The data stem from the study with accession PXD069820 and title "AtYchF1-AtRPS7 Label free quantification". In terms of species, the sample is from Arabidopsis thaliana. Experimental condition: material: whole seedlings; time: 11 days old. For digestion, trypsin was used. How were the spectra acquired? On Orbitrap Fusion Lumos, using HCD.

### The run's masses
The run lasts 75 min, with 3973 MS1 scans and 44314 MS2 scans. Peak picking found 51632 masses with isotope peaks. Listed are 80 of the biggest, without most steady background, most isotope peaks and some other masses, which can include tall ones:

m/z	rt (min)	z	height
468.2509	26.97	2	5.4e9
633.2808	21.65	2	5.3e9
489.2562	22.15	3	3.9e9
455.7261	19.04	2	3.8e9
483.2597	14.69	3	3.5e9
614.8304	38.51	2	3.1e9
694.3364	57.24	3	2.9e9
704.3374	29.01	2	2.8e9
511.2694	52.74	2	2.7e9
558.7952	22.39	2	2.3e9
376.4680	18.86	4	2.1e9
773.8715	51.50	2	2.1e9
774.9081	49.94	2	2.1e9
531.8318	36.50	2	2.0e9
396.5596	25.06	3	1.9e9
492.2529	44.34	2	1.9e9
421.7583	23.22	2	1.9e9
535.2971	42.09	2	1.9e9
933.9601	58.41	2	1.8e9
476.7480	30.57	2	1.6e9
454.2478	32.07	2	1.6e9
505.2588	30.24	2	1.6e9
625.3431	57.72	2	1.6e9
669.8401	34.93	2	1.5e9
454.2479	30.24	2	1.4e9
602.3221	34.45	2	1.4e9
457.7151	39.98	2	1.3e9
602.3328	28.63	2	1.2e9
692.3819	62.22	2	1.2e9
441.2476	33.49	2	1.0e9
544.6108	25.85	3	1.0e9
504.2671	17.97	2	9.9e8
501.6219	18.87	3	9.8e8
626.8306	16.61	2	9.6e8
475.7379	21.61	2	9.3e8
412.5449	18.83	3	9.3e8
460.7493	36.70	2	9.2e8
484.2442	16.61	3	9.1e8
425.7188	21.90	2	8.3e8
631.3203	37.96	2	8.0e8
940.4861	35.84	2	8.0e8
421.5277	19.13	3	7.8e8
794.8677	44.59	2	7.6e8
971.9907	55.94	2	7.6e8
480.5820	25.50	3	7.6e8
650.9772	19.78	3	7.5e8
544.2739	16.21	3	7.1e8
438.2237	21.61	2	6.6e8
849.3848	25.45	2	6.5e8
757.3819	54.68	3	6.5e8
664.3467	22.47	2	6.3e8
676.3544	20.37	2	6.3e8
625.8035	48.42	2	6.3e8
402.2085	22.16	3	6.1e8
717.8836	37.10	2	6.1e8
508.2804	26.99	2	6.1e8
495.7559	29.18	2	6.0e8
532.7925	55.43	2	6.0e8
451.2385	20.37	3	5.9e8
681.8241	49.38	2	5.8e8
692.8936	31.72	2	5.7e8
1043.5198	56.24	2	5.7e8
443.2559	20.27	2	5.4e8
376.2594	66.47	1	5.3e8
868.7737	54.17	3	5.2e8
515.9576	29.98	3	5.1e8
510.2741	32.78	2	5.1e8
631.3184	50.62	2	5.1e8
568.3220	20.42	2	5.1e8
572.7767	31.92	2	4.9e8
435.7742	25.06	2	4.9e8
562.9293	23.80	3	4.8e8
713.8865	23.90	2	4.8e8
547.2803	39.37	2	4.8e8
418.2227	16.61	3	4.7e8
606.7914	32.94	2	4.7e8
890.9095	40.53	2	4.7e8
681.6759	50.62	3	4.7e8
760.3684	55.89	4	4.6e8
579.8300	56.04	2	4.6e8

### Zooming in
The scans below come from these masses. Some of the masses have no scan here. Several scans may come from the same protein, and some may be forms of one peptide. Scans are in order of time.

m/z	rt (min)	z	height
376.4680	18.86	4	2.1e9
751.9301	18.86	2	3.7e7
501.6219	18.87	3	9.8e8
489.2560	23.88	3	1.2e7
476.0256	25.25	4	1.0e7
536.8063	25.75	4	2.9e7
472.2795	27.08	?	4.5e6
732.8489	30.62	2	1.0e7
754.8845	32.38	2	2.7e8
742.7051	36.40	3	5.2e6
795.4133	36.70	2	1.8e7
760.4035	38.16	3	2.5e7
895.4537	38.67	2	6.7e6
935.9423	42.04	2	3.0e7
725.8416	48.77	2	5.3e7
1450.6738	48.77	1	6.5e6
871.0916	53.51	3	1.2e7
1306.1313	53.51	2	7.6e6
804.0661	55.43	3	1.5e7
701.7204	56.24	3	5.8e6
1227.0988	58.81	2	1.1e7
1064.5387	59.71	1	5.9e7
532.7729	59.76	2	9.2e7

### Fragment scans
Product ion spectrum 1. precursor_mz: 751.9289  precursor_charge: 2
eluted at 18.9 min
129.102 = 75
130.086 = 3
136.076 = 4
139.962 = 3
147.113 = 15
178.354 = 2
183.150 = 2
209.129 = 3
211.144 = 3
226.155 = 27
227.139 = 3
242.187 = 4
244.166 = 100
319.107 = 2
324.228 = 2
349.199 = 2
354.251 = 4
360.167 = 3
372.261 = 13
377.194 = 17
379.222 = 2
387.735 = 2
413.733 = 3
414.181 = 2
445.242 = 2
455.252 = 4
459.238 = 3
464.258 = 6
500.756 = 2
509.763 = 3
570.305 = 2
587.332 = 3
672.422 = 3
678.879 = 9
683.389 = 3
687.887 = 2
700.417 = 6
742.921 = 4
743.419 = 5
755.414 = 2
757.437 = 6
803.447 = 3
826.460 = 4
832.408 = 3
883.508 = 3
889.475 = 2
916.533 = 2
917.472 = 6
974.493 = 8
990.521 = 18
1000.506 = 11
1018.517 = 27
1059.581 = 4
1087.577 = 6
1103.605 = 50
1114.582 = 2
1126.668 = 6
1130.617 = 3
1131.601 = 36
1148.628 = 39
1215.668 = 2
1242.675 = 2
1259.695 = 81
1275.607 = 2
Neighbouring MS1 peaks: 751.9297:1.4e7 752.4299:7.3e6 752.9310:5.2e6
Peak assignments: {"244.166": "y2", "1259.695": "b11", "129.102": "y1-18", "1103.605": "a10", "1131.601": "b10", "1018.517": "b9", "226.155": "y2-18", "990.521": "a9", "377.194": "b3", "147.113": "y1", "372.261": "y3", "1000.506": "b9-18", "678.879": "b12^2+", "1126.668": "y10", "757.437": "b7", "917.472": "b8", "700.417": "b6", "743.419": "p-17^2+", "136.076": "imm Y", "242.187": "int IK", "742.921": "p-18^2+", "354.251": "y3-18", "587.332": "b5", "672.422": "a6", "683.389": "b6-17", "360.167": "b3-17", "130.086": "y1-17", "509.763": "b9^2+", "803.447": "y7", "227.139": "y2-17", "459.238": "b8^2+", "211.144": "int PL", "889.475": "a8", "349.199": "a3", "570.305": "b5-17", "379.222": "b7^2+", "319.107": "int GC(+57.02)T", "183.150": "int PL-28", "1114.582": "b10-17", "1242.675": "b11-17", "500.756": "b9-18^2+", "324.228": "int PLL", "916.533": "y8"}
Sequence: YGRPLLGC(+57.02)TIKPK
Confidence: 99%
From: Ribulose bisphosphate carboxylase large chain (rbcL, O03042)

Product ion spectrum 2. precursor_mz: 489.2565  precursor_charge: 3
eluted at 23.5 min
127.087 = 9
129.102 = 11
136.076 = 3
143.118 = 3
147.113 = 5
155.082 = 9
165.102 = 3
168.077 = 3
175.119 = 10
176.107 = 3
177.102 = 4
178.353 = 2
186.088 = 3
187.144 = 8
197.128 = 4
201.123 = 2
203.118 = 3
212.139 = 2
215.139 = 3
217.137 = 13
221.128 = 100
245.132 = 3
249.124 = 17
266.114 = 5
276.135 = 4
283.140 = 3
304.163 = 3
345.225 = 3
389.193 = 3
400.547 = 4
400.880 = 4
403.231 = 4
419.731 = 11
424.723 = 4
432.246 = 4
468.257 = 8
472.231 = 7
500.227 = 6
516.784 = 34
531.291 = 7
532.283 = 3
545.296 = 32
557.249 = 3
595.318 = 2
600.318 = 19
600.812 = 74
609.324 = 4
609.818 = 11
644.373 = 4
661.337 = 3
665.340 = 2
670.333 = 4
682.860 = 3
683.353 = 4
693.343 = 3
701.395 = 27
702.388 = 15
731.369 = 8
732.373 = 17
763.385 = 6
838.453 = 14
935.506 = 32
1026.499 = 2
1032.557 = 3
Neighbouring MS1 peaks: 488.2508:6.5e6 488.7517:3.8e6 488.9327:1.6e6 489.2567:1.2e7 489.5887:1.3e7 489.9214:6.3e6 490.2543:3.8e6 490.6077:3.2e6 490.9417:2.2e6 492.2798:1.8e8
Peak assignments: {"221.128": "a2", "600.812": "y11-17^2+", "516.784": "y9^2+", "935.506": "y8", "545.296": "y10^2+", "701.395": "y6", "600.318": "y11-18^2+", "249.124": "b2", "838.453": "y7", "419.731": "y7^2+", "175.119": "y1", "127.087": "int GP-28", "155.082": "int GP", "468.257": "y8^2+", "531.291": "y4", "403.231": "y3", "644.373": "y5", "276.135": "int FQ", "609.324": "y11^2+", "304.163": "y2", "1032.557": "y9", "389.193": "int GPPH", "283.140": "int QGP", "186.088": "int QG", "682.860": "y12^2+"}
Sequence: TFQGPPHGIQVER
Confidence: 99%
From: Ribulose bisphosphate carboxylase large chain (rbcL, O03042)

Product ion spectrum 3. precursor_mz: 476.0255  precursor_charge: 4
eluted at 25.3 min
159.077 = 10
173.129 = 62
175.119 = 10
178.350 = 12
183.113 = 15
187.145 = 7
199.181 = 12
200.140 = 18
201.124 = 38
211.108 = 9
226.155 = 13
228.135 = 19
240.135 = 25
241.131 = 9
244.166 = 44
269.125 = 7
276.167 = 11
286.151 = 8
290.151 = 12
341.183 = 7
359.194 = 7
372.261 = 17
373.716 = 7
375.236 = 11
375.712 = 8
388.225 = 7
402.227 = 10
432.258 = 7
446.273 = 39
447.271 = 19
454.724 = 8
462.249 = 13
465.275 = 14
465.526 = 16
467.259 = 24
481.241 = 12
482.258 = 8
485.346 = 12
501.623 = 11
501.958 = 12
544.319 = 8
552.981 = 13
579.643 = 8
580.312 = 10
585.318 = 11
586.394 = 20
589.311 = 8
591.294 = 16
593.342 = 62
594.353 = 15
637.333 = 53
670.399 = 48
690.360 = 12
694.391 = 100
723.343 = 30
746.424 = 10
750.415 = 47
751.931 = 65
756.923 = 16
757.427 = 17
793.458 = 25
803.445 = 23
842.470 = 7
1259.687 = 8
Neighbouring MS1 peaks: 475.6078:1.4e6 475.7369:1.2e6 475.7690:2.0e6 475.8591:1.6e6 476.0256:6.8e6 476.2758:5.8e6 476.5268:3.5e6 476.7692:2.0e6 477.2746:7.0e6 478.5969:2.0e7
Relative to scan 1, this peptide measures about 398.23 Da heavier. Shared peaks include that scan's y2, y3 and y7.
Peak assignments: {"751.931": "y13^2+", "670.399": "y12^2+", "244.166": "y2", "803.445": "y7", "586.394": "y5", "228.135": "b2", "447.271": "y12^3+", "200.140": "a2", "372.261": "y3", "226.155": "y2-18", "501.958": "y13^3+ 13C", "485.346": "y4", "501.623": "y13^3+", "746.424": "y6", "402.227": "y7^2+", "211.108": "b2-17", "373.716": "y6^2+"}
Sequence: LNK(+43.01)YGRPLLGC(+57.02)TIKPK
Confidence: 85%
Close rivals: anything else 15%
From: Ribulose bisphosphate carboxylase large chain (rbcL, O03042)

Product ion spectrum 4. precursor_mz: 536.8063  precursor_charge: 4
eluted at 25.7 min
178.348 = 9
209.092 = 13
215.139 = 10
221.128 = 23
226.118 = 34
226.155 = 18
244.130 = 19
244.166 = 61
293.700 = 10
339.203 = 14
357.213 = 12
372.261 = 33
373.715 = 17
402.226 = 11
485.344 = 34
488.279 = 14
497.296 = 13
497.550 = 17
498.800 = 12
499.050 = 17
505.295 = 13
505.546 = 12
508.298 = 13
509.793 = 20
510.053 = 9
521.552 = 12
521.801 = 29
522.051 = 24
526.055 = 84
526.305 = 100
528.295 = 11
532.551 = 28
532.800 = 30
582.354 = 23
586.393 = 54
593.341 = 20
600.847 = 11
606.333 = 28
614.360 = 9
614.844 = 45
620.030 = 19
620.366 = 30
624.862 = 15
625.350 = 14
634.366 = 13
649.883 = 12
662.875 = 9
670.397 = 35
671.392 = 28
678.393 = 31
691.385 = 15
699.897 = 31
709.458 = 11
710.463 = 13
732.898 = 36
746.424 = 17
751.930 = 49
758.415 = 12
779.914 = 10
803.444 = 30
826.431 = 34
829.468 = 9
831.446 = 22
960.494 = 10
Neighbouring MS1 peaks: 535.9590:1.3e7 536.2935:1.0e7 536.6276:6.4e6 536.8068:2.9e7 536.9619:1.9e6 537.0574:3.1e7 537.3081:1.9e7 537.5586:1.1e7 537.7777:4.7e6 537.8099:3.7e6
Compared with scan 3, the neutral mass is about 243.12 Da heavier. The peaks in common include that scan's y4, y5, y6, y6^2+, y7, y7^2+, y12^2+ and y13^2+.
Peak assignments: {"244.166": "y2", "586.393": "y5", "751.930": "y13^2+", "614.844": "b10^2+", "670.397": "y12^2+", "226.118": "b2-18", "485.344": "y4", "372.261": "y3", "699.897": "b12^2+", "803.444": "y7", "532.800": "p-17^4+ 13C", "532.551": "p-17^4+", "671.392": "b11^2+", "606.333": "b10-17^2+", "244.130": "b2", "226.155": "y2-18", "373.715": "y6^2+", "746.424": "y6", "691.385": "b12-17^2+", "339.203": "b3-18", "634.366": "y16^3+", "357.213": "b3", "402.226": "y7^2+", "215.139": "int TI", "293.700": "y5^2+", "779.914": "b13^2+", "662.875": "b11-17^2+"}
Sequence: DKLNK(+43.01)YGRPLLGC(+57.02)TIKPK
Confidence: 80%
Close rivals: anything else 20%
From: Ribulose bisphosphate carboxylase large chain (rbcL, O03042), if the peptide is right

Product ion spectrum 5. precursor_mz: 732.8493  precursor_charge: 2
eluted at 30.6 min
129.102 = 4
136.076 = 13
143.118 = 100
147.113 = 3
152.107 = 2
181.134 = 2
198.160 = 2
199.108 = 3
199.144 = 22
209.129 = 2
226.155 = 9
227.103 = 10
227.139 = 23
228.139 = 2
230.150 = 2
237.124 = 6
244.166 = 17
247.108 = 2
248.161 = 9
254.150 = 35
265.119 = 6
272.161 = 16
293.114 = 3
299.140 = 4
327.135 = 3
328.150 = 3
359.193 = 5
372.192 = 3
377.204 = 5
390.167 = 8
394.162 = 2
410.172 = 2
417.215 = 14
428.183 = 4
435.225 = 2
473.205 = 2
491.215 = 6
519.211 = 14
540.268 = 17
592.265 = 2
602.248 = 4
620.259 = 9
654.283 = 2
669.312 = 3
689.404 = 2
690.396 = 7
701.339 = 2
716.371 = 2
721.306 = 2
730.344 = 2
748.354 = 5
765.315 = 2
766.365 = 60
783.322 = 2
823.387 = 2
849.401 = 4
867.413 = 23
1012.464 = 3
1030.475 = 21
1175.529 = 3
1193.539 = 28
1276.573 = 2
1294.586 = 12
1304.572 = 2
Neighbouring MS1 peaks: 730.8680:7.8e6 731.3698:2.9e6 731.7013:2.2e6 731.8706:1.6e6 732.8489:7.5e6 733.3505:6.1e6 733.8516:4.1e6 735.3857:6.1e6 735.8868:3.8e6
Peak assignments: {"143.118": "a1", "766.365": "y6", "254.150": "b2-18", "1193.539": "y9", "867.413": "y7", "1030.475": "y8", "540.268": "y4", "244.166": "a2", "272.161": "b2", "519.211": "int PEYE", "417.215": "b3-18", "136.076": "imm Y", "1294.586": "y10", "227.103": "int PE", "248.161": "y2", "620.259": "int PEYET", "390.167": "int PEY", "265.119": "int TY", "237.124": "int TY-28", "491.215": "int YTPE", "748.354": "y6-18", "359.193": "y3-18", "377.204": "y3", "299.140": "int YY-28", "129.102": "y1-18", "849.401": "y7-18", "428.183": "int TYY", "293.114": "int EY", "327.135": "int YY", "147.113": "y1", "1175.529": "y9-18", "1012.464": "y8-18", "199.108": "int TP", "328.150": "int TPE", "669.312": "y5", "394.162": "int YET", "1276.573": "y10-18", "230.150": "y2-18", "435.225": "b3", "247.108": "int TY-18", "410.172": "int TYY-18"}
Sequence: (+57.02)-LTYYTPEYETK
Confidence: 80%
Close rivals: anything else 20%
From: Ribulose bisphosphate carboxylase large chain (rbcL, O03042), if the peptide is right

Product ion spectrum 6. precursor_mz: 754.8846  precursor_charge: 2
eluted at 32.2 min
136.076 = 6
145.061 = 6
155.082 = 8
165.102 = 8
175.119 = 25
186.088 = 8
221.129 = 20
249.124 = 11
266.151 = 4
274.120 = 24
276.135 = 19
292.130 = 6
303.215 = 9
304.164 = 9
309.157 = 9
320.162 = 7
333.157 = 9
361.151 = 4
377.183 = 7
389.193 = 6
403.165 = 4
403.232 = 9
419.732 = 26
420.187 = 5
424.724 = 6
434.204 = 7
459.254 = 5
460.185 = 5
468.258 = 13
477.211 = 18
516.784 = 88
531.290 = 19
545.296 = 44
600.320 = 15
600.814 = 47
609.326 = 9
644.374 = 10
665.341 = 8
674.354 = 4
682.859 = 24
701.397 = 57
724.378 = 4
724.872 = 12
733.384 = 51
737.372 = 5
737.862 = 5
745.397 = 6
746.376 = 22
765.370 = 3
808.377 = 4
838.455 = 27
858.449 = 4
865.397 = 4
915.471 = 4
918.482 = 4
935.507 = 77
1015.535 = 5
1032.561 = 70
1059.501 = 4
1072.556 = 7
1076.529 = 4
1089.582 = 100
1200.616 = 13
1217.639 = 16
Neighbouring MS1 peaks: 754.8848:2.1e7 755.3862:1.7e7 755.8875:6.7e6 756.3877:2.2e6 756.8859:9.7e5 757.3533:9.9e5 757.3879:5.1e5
Against scan 2, this peptide measures about 43.01 Da heavier. Shared peaks include that scan's y7^2+, y8, y8^2+, y9, y9^2+, y10^2+, y11^2+ and y12^2+. Shifted by that mass: that scan's b2 to 292.130.
Peak assignments: {"1089.582": "y10", "516.784": "y9^2+", "935.507": "y8", "1032.561": "y9", "701.397": "y6", "600.814": "y11-17^2+", "545.296": "y10^2+", "838.455": "y7", "419.732": "y7^2+", "175.119": "y1", "682.859": "y12^2+", "274.120": "b2-18", "746.376": "p-17^2+", "531.290": "y4", "276.135": "int FQ", "477.211": "b4", "1217.639": "y11", "600.320": "y11-18^2+", "1200.616": "y11-17", "468.258": "y8^2+", "644.374": "y5", "333.157": "int FQG", "304.164": "y2", "403.232": "y3", "609.326": "y11^2+", "186.088": "int QG", "155.082": "int GP", "1072.556": "y10-17", "292.130": "b2", "145.061": "b1", "389.193": "int GPPH", "1015.535": "y9-17", "460.185": "b4-17", "459.254": "y8-18^2+", "420.187": "b3", "808.377": "b7", "918.482": "y8-17", "865.397": "b8", "403.165": "b3-17"}
Sequence: (+43.01)-TFQGPPHGIQVER
Confidence: 90%
From: Ribulose bisphosphate carboxylase large chain (rbcL, O03042)

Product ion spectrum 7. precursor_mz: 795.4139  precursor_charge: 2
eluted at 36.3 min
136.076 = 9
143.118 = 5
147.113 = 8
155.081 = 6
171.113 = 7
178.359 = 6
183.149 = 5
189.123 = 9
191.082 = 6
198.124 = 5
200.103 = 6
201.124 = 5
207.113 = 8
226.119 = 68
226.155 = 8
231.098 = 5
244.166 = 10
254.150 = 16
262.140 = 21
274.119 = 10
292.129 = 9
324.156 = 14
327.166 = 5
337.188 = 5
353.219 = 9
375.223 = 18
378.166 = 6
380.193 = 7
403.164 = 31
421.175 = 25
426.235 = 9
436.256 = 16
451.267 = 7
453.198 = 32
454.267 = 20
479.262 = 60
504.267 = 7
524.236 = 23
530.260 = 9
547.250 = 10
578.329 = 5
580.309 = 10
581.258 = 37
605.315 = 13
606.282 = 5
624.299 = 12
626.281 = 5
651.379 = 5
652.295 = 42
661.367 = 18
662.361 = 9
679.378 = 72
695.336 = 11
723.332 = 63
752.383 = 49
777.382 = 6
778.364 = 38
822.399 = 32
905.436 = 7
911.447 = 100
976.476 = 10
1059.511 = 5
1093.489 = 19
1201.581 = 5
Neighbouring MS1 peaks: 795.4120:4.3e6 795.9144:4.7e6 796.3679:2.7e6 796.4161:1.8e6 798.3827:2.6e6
Peak assignments: {"911.447": "y10", "679.378": "b7", "479.262": "int PQPGV", "581.258": "int PPEEAG", "453.198": "int PPEE", "524.236": "int PPEEA", "661.367": "b7-18", "254.150": "int PGV", "324.156": "int PPE", "580.309": "b6", "189.123": "y2", "426.235": "b4", "380.193": "int PQPG", "171.113": "y2-18", "200.103": "int AGA", "327.166": "int TPQ", "651.379": "a7", "201.124": "b2"}
Sequence: VTPQPGVPPEEAGAAVA
Confidence: 85%
Close rivals: anything else 15%
From: Ribulose bisphosphate carboxylase large chain (rbcL, O03042)

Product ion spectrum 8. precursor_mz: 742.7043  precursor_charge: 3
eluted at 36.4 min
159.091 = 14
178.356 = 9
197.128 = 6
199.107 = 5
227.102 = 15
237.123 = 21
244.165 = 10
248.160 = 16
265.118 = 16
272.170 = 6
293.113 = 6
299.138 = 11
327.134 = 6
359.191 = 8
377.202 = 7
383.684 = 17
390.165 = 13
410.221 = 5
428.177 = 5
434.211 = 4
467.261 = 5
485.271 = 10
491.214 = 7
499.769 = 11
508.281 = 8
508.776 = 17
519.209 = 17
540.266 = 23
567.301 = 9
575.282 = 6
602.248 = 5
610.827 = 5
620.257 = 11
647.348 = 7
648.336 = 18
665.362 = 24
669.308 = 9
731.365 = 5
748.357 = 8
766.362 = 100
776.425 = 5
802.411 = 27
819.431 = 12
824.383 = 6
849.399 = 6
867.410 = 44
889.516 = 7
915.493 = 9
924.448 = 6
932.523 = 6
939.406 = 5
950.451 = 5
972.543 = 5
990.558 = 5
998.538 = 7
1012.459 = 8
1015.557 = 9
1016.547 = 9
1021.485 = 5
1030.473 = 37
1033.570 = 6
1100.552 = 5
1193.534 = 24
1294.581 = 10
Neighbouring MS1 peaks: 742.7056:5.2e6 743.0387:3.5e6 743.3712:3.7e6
Peak assignments: {"766.362": "y6", "867.410": "y7", "1030.473": "y8", "802.411": "b7-17", "1193.534": "y9", "540.266": "y4", "237.123": "int TY-28", "648.336": "b6", "508.776": "b9-17^2+", "519.209": "int PEYE", "383.684": "y6^2+", "265.118": "int TY", "248.160": "y2", "227.102": "int PE", "390.165": "int PEY", "819.431": "b7", "620.257": "int PEYET", "299.138": "int YY-28", "1294.581": "y10", "485.271": "b5", "669.308": "y5", "915.493": "b8-17", "1016.547": "b9-17", "1015.557": "b9-18", "508.281": "b9-18^2+", "748.357": "y6-18", "359.191": "y3-18", "1012.459": "y8-18", "491.214": "int YTPE", "377.202": "y3", "1033.570": "b9", "293.113": "int EY", "932.523": "b8", "849.399": "y7-18", "327.134": "int YY", "467.261": "b5-18", "199.107": "int TP", "410.221": "b7^2+", "434.211": "y7^2+"}
Sequence: AGVKEYK(+43.01)LTYYTPEYETK
Confidence: 90%
From: Ribulose bisphosphate carboxylase large chain (rbcL, O03042)

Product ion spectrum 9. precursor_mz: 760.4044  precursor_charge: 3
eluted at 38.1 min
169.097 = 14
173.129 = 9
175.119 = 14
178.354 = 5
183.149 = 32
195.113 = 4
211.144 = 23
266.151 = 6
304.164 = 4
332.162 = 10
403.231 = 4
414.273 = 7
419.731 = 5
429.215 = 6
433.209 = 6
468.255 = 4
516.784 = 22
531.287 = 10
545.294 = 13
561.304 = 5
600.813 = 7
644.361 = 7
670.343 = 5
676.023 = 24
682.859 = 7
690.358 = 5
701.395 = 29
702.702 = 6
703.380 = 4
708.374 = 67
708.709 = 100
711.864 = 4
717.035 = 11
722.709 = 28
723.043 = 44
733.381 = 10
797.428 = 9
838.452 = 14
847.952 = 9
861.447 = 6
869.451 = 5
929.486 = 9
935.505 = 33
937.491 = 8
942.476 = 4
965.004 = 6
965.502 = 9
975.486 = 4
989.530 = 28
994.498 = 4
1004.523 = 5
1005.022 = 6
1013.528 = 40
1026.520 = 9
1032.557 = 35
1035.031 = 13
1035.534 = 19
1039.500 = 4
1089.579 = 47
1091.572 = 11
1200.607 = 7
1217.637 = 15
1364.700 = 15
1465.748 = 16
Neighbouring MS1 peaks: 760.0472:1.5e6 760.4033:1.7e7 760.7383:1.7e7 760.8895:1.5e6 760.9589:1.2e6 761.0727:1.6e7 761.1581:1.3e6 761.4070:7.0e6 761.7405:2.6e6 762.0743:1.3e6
Peak assignments: nothing assigned
Sequence: no peptide assigned

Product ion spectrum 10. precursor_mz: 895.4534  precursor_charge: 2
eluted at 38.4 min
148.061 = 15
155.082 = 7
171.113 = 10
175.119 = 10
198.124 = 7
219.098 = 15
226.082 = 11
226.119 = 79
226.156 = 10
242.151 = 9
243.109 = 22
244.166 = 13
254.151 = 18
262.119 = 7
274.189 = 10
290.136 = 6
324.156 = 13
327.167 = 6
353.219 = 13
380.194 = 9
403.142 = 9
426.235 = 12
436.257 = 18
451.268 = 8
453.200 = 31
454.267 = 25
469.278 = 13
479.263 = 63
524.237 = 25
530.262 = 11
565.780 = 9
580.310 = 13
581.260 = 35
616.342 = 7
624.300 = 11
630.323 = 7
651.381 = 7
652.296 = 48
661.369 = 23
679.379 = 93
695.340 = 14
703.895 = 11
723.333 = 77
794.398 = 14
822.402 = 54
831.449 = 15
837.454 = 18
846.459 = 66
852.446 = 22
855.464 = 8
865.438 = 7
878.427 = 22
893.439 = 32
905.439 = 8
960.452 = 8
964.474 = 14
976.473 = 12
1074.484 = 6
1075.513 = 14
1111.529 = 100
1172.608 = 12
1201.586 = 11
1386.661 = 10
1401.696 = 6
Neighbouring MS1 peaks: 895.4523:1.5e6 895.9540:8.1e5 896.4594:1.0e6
Relative to scan 7, the neutral mass is about 200.08 Da heavier. The peaks in common include that scan's b4, b6 and b7. Moved by the same mass: that scan's y10 to 1111.529 (y12 here).
Peak assignments: {"1111.529": "y12", "679.379": "b7", "479.263": "int PQPGV", "581.260": "int PPEEAG", "453.200": "int PPEE", "524.237": "int PPEEA", "661.369": "b7-18", "254.151": "int PGV", "148.061": "y1", "219.098": "y2", "580.310": "b6", "324.156": "int PPE", "426.235": "b4", "242.151": "int AAV", "380.194": "int PQPG", "651.381": "a7", "1401.696": "b15", "290.136": "y3", "327.167": "int TPQ"}
Sequence: VTPQPGVPPEEAGAAVAAE
Confidence: 90%
From: Ribulose bisphosphate carboxylase large chain (rbcL, O03042)

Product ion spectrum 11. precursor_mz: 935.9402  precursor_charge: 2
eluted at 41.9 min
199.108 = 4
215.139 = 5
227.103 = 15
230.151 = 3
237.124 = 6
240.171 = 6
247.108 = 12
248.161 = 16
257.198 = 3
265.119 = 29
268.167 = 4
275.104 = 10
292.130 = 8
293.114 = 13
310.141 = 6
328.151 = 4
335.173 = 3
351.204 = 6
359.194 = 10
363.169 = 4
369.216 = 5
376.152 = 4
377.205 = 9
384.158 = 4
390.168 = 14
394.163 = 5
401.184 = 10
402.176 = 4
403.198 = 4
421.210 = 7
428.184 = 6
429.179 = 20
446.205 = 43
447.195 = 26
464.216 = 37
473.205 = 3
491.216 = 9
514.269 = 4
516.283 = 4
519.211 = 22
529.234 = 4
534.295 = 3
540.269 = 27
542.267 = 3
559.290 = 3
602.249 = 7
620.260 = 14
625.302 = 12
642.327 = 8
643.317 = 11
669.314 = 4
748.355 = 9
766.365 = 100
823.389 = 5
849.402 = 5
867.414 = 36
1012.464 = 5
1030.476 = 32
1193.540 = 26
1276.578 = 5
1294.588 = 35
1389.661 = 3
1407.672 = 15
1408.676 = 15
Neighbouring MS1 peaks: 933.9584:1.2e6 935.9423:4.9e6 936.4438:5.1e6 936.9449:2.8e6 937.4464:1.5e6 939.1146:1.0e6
Against scan 8, this peptide measures about 355.23 Da lighter. The peaks in common include scan 8's y3, y4, y5, y6, y7, y8, y9 and y10. Moved by the same mass: scan 8's b6 to 293.114 (b2 here), b7 to 464.216 (b3 here).
Peak assignments: {"766.365": "y6", "446.205": "b3-18", "464.216": "b3", "867.414": "y7", "1294.588": "y10", "1030.476": "y8", "265.119": "a2", "540.269": "y4", "1193.540": "y9", "519.211": "int PEYE", "248.161": "y2", "1408.676": "y11 13C", "1407.672": "y11", "227.103": "int PE", "390.168": "int PEY", "620.260": "int PEYET", "293.114": "b2", "359.194": "y3-18", "275.104": "b2-18", "748.355": "y6-18", "377.205": "y3", "491.216": "int YTPE", "310.141": "int TPE-18", "428.184": "int TYY", "394.163": "int YET", "849.402": "y7-18", "215.139": "int LT", "1276.578": "y10-18", "1012.464": "y8-18", "669.314": "y5", "199.108": "int TP", "328.151": "int TPE", "529.234": "int TYYT", "376.152": "int YET-18", "335.173": "int YK(+43.01)", "230.151": "y2-18", "559.290": "b4-18", "1389.661": "y11-18"}
Sequence: EYK(+43.01)LTYYTPEYETK
Confidence: 90%
From: Ribulose bisphosphate carboxylase large chain (rbcL, O03042)

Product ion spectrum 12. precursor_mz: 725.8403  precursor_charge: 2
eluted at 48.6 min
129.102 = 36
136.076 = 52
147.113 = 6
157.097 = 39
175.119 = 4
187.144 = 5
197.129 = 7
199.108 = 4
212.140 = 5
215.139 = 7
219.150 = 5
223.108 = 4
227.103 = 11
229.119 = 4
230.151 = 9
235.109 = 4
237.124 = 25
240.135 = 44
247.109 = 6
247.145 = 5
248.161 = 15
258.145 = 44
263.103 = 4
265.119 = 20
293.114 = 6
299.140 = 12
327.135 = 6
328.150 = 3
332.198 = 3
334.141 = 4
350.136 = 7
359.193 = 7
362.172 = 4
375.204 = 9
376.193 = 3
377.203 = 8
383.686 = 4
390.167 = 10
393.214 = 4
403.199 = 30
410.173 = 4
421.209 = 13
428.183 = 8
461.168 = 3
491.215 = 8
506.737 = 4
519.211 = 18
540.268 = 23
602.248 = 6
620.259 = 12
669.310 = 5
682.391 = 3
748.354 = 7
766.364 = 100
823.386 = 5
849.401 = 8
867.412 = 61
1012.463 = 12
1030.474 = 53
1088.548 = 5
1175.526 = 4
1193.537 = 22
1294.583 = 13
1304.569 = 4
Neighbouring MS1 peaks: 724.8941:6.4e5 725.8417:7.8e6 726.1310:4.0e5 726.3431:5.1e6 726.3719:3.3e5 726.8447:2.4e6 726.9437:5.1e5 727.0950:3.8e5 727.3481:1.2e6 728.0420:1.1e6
Compared with scan 11, the neutral mass is about 420.20 Da lighter. The peaks in common include scan 11's y3, y4, y5, y6, y7, y8, y9 and y10.
Peak assignments: {"766.364": "y6", "867.412": "y7", "1030.474": "y8", "136.076": "imm Y", "240.135": "b2-18", "258.145": "b2", "157.097": "b1", "129.102": "a1", "403.199": "b3-18", "237.124": "int TY-28", "540.268": "y4", "1193.537": "y9", "265.119": "int TY", "519.211": "int PEYE", "248.161": "y2", "1294.583": "y10", "421.209": "b3", "620.259": "int PEYET", "1012.463": "y8-18", "299.140": "int YY-28", "227.103": "int PE", "390.167": "int PEY", "230.151": "a2", "491.215": "int YTPE", "377.203": "y3", "428.183": "int TYY", "849.401": "y7-18", "359.193": "y3-18", "748.354": "y6-18", "293.114": "int EY", "247.109": "int TY-18", "147.113": "y1", "327.135": "int YY", "669.310": "y5", "383.686": "y6^2+", "410.173": "int TYY-18", "362.172": "int YTP", "1175.526": "y9-18", "1304.569": "b10", "506.737": "y8-18^2+", "199.108": "int TP", "393.214": "a3", "328.150": "int TPE"}
Sequence: (+43.01)-LTYYTPEYETK
Confidence: 90%
From: Ribulose bisphosphate carboxylase large chain (rbcL, O03042)

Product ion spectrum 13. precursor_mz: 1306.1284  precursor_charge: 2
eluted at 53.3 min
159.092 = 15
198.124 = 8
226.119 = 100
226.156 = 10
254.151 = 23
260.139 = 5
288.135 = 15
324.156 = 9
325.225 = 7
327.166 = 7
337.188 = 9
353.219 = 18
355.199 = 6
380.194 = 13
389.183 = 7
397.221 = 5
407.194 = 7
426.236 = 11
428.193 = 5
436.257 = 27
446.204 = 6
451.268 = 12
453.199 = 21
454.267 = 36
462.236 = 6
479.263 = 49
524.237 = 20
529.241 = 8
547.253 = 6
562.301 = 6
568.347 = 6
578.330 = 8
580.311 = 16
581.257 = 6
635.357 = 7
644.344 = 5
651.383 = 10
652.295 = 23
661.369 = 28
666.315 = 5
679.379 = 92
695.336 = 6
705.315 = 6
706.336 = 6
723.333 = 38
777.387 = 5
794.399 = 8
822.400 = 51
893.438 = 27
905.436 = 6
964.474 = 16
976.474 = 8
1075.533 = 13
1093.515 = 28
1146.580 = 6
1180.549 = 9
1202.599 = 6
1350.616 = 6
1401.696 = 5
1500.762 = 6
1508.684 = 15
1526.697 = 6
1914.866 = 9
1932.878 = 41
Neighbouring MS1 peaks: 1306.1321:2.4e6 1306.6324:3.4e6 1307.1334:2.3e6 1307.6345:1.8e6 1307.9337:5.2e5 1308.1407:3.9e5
Relative to scan 10, the neutral mass is about 821.35 Da heavier. Recurring here: that scan's b4, b6, b7 and b15. Shifted by that mass: scan 10's y12 to 1932.878 (y20 here).
Peak assignments: {"679.379": "b7", "479.263": "int PQPGV", "1932.878": "y20", "661.369": "b7-18", "254.151": "int PGV", "453.199": "int PPEE", "524.237": "int PPEEA", "580.311": "b6", "159.092": "imm W", "380.194": "int PQPG", "426.236": "b4", "651.383": "a7", "1914.866": "y20-18", "324.156": "int PPE", "327.166": "int TPQ", "407.194": "y3", "389.183": "y3-18", "581.257": "int PPEEAG", "547.253": "y5-18", "446.204": "int TGTW", "562.301": "b6-18", "1202.599": "b12", "1500.762": "b16", "666.315": "y6", "1401.696": "b15"}
Sequence: VTPQPGVPPEEAGAAVAAESSTGTWTT
Confidence: 90%
From: Ribulose bisphosphate carboxylase large chain (rbcL, O03042)

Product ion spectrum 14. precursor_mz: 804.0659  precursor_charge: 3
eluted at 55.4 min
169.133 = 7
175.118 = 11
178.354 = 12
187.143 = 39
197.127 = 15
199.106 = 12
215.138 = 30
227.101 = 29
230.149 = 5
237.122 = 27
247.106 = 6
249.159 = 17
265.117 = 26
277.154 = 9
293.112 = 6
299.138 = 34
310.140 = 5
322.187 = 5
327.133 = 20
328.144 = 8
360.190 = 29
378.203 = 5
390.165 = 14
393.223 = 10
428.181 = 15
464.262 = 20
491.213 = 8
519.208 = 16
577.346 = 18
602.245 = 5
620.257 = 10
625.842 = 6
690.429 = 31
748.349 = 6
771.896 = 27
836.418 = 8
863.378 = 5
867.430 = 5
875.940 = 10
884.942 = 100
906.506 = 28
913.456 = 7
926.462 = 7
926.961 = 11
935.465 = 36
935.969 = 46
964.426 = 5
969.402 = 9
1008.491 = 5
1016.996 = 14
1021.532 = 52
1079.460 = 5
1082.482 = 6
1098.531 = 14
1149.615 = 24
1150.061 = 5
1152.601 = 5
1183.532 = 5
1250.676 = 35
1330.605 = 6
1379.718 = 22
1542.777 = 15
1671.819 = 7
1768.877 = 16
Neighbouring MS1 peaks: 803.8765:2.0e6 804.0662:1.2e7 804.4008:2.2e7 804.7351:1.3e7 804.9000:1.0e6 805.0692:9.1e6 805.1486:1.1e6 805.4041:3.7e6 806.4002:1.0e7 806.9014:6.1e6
Peak assignments: {"884.942": "y15^2+", "1021.532": "y9", "935.969": "y16^2+ 13C", "187.143": "a2", "935.465": "y16^2+", "1250.676": "y11", "299.138": "int YY-28", "690.429": "y6", "215.138": "b2", "360.190": "b3-18", "227.101": "int PE", "906.506": "y8", "771.896": "y13^2+", "237.122": "int TY-28", "265.117": "int TY", "1379.718": "y12", "464.262": "y4", "327.133": "int YY", "577.346": "y5", "519.208": "int PEYE", "1768.877": "y15", "1542.777": "y13", "197.127": "b2-18", "428.181": "int TYY", "390.165": "int PEY", "1016.996": "y17^2+", "1098.531": "y18^2+", "199.106": "int TP", "926.961": "y16-18^2+ 13C", "175.118": "y1", "620.257": "int PEYET", "393.223": "y3", "875.940": "y15-18^2+", "836.418": "y14^2+", "491.213": "int YTPE", "926.462": "y16-18^2+", "1671.819": "y14", "748.349": "int PEYETK", "625.842": "y11^2+", "293.112": "int EY", "247.106": "int TY-18", "230.149": "int TK", "1008.491": "y17-17^2+", "378.203": "b3", "322.187": "y2"}
Sequence: LTYYTPEYETKDTDILAAFR
Confidence: 99%
From: Ribulose bisphosphate carboxylase large chain (rbcL, O03042)
Probably co-isolated: YIFTIDDDC(+57.02)FVAK, charge 2, m/z 803.88; its peaks: b2 277.154, y8 969.402, y9 1082.482, y10 1183.532, y11 1330.605

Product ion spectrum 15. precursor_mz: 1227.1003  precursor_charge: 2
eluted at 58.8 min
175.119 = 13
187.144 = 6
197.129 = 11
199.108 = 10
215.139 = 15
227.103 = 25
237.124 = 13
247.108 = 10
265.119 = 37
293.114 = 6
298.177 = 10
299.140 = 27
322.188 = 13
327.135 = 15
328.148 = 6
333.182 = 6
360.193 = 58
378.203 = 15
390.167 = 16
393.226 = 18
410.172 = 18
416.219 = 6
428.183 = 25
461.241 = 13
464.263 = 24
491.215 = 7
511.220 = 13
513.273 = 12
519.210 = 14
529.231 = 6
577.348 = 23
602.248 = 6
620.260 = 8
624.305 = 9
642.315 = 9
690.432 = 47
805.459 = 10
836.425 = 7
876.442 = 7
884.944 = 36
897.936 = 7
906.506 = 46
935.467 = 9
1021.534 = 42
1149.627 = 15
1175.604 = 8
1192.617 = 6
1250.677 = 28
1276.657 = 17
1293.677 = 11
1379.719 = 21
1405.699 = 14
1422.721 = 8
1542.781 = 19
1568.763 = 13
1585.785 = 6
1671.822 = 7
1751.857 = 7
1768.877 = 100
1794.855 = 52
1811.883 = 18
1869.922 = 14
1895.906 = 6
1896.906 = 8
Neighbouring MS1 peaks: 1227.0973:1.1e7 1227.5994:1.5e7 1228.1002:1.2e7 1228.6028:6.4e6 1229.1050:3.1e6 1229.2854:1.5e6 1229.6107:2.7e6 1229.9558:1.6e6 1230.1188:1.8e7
Peak assignments: nothing assigned
Sequence: unassigned

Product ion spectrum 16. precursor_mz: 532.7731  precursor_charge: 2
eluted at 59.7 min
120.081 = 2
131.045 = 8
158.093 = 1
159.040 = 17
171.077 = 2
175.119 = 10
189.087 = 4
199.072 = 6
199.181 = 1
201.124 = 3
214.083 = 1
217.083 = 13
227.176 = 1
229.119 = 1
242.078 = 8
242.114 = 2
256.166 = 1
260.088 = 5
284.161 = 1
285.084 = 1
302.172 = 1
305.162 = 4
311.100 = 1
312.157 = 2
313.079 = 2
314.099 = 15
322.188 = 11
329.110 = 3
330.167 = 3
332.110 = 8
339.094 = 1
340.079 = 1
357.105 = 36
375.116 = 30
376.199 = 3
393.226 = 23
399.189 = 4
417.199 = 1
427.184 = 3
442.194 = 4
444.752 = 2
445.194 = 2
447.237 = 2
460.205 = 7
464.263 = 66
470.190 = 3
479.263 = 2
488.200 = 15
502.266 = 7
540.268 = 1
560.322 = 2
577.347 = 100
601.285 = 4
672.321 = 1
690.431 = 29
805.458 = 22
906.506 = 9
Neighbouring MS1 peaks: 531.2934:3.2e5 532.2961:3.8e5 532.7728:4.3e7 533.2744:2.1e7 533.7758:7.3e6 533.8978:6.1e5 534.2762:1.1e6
Compared with scan 14, the neutral mass is about 1345.64 Da lighter. Recurring here: scan 14's y1, y2, y3, y4, y5, y6 and y8.
Peak assignments: {"577.347": "y5", "464.263": "y4", "357.105": "b3-18", "375.116": "b3", "690.431": "y6", "393.226": "y3", "805.458": "y7", "159.040": "b1", "488.200": "b4", "217.083": "int TD", "322.188": "y2", "175.119": "y1", "906.506": "y8", "242.078": "b2-18", "131.045": "a1", "460.205": "a4", "199.072": "int TD-18", "260.088": "b2", "305.162": "y2-17", "601.285": "b5", "189.087": "int TD-28", "470.190": "b4-18", "330.167": "int TDI", "201.124": "int DI-28", "376.199": "y3-17", "312.157": "int TDI-18", "444.752": "y8-18^2+", "447.237": "y4-17", "120.081": "imm F", "560.322": "y5-17", "158.093": "y1-17", "227.176": "int IL", "256.166": "int LAA", "199.181": "int IL-28", "229.119": "int DI", "672.321": "b6"}
Sequence: (+43.01)-DTDILAAFR
Confidence: 90%
From: Ribulose bisphosphate carboxylase large chain (rbcL, O03042)

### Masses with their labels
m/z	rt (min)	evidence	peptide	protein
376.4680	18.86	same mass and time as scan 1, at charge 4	YGRPLLGC(+57.02)TIKPK	rbcL
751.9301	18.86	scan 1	YGRPLLGC(+57.02)TIKPK	rbcL
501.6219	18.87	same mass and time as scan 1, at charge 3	YGRPLLGC(+57.02)TIKPK	rbcL
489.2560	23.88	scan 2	TFQGPPHGIQVER	rbcL
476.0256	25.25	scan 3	LNK(+43.01)YGRPLLGC(+57.02)TIKPK	rbcL
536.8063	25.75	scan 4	DKLNK(+43.01)YGRPLLGC(+57.02)TIKPK (uncertain)	rbcL, if the peptide is right
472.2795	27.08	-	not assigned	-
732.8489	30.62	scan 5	(+57.02)-LTYYTPEYETK (uncertain)	rbcL, if the peptide is right
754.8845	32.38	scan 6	(+43.01)-TFQGPPHGIQVER	rbcL
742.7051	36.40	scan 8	AGVKEYK(+43.01)LTYYTPEYETK	rbcL
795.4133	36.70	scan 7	VTPQPGVPPEEAGAAVA	rbcL
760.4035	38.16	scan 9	not assigned	-
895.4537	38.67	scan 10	VTPQPGVPPEEAGAAVAAE	rbcL
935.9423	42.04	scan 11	EYK(+43.01)LTYYTPEYETK	rbcL
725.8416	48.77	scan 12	(+43.01)-LTYYTPEYETK	rbcL
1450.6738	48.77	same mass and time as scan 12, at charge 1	(+43.01)-LTYYTPEYETK	rbcL
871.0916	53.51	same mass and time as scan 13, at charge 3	VTPQPGVPPEEAGAAVAAESSTGTWTT	rbcL
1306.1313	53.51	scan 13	VTPQPGVPPEEAGAAVAAESSTGTWTT	rbcL
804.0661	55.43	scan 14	LTYYTPEYETKDTDILAAFR	rbcL
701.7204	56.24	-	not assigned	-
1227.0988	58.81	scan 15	not assigned	-
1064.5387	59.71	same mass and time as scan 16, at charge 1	(+43.01)-DTDILAAFR	rbcL
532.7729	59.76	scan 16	(+43.01)-DTDILAAFR	rbcL

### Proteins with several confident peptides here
- Scans 1, 2, 3, 6, 7, 8, 10, 11, 12, 13, 14 and 16: 11 peptides of Ribulose bisphosphate carboxylase large chain (rbcL, O03042). These scans cover residues 15-68, 147-159 and 162-177 of its 479 residues. Scans 4 and 5 may belong here too.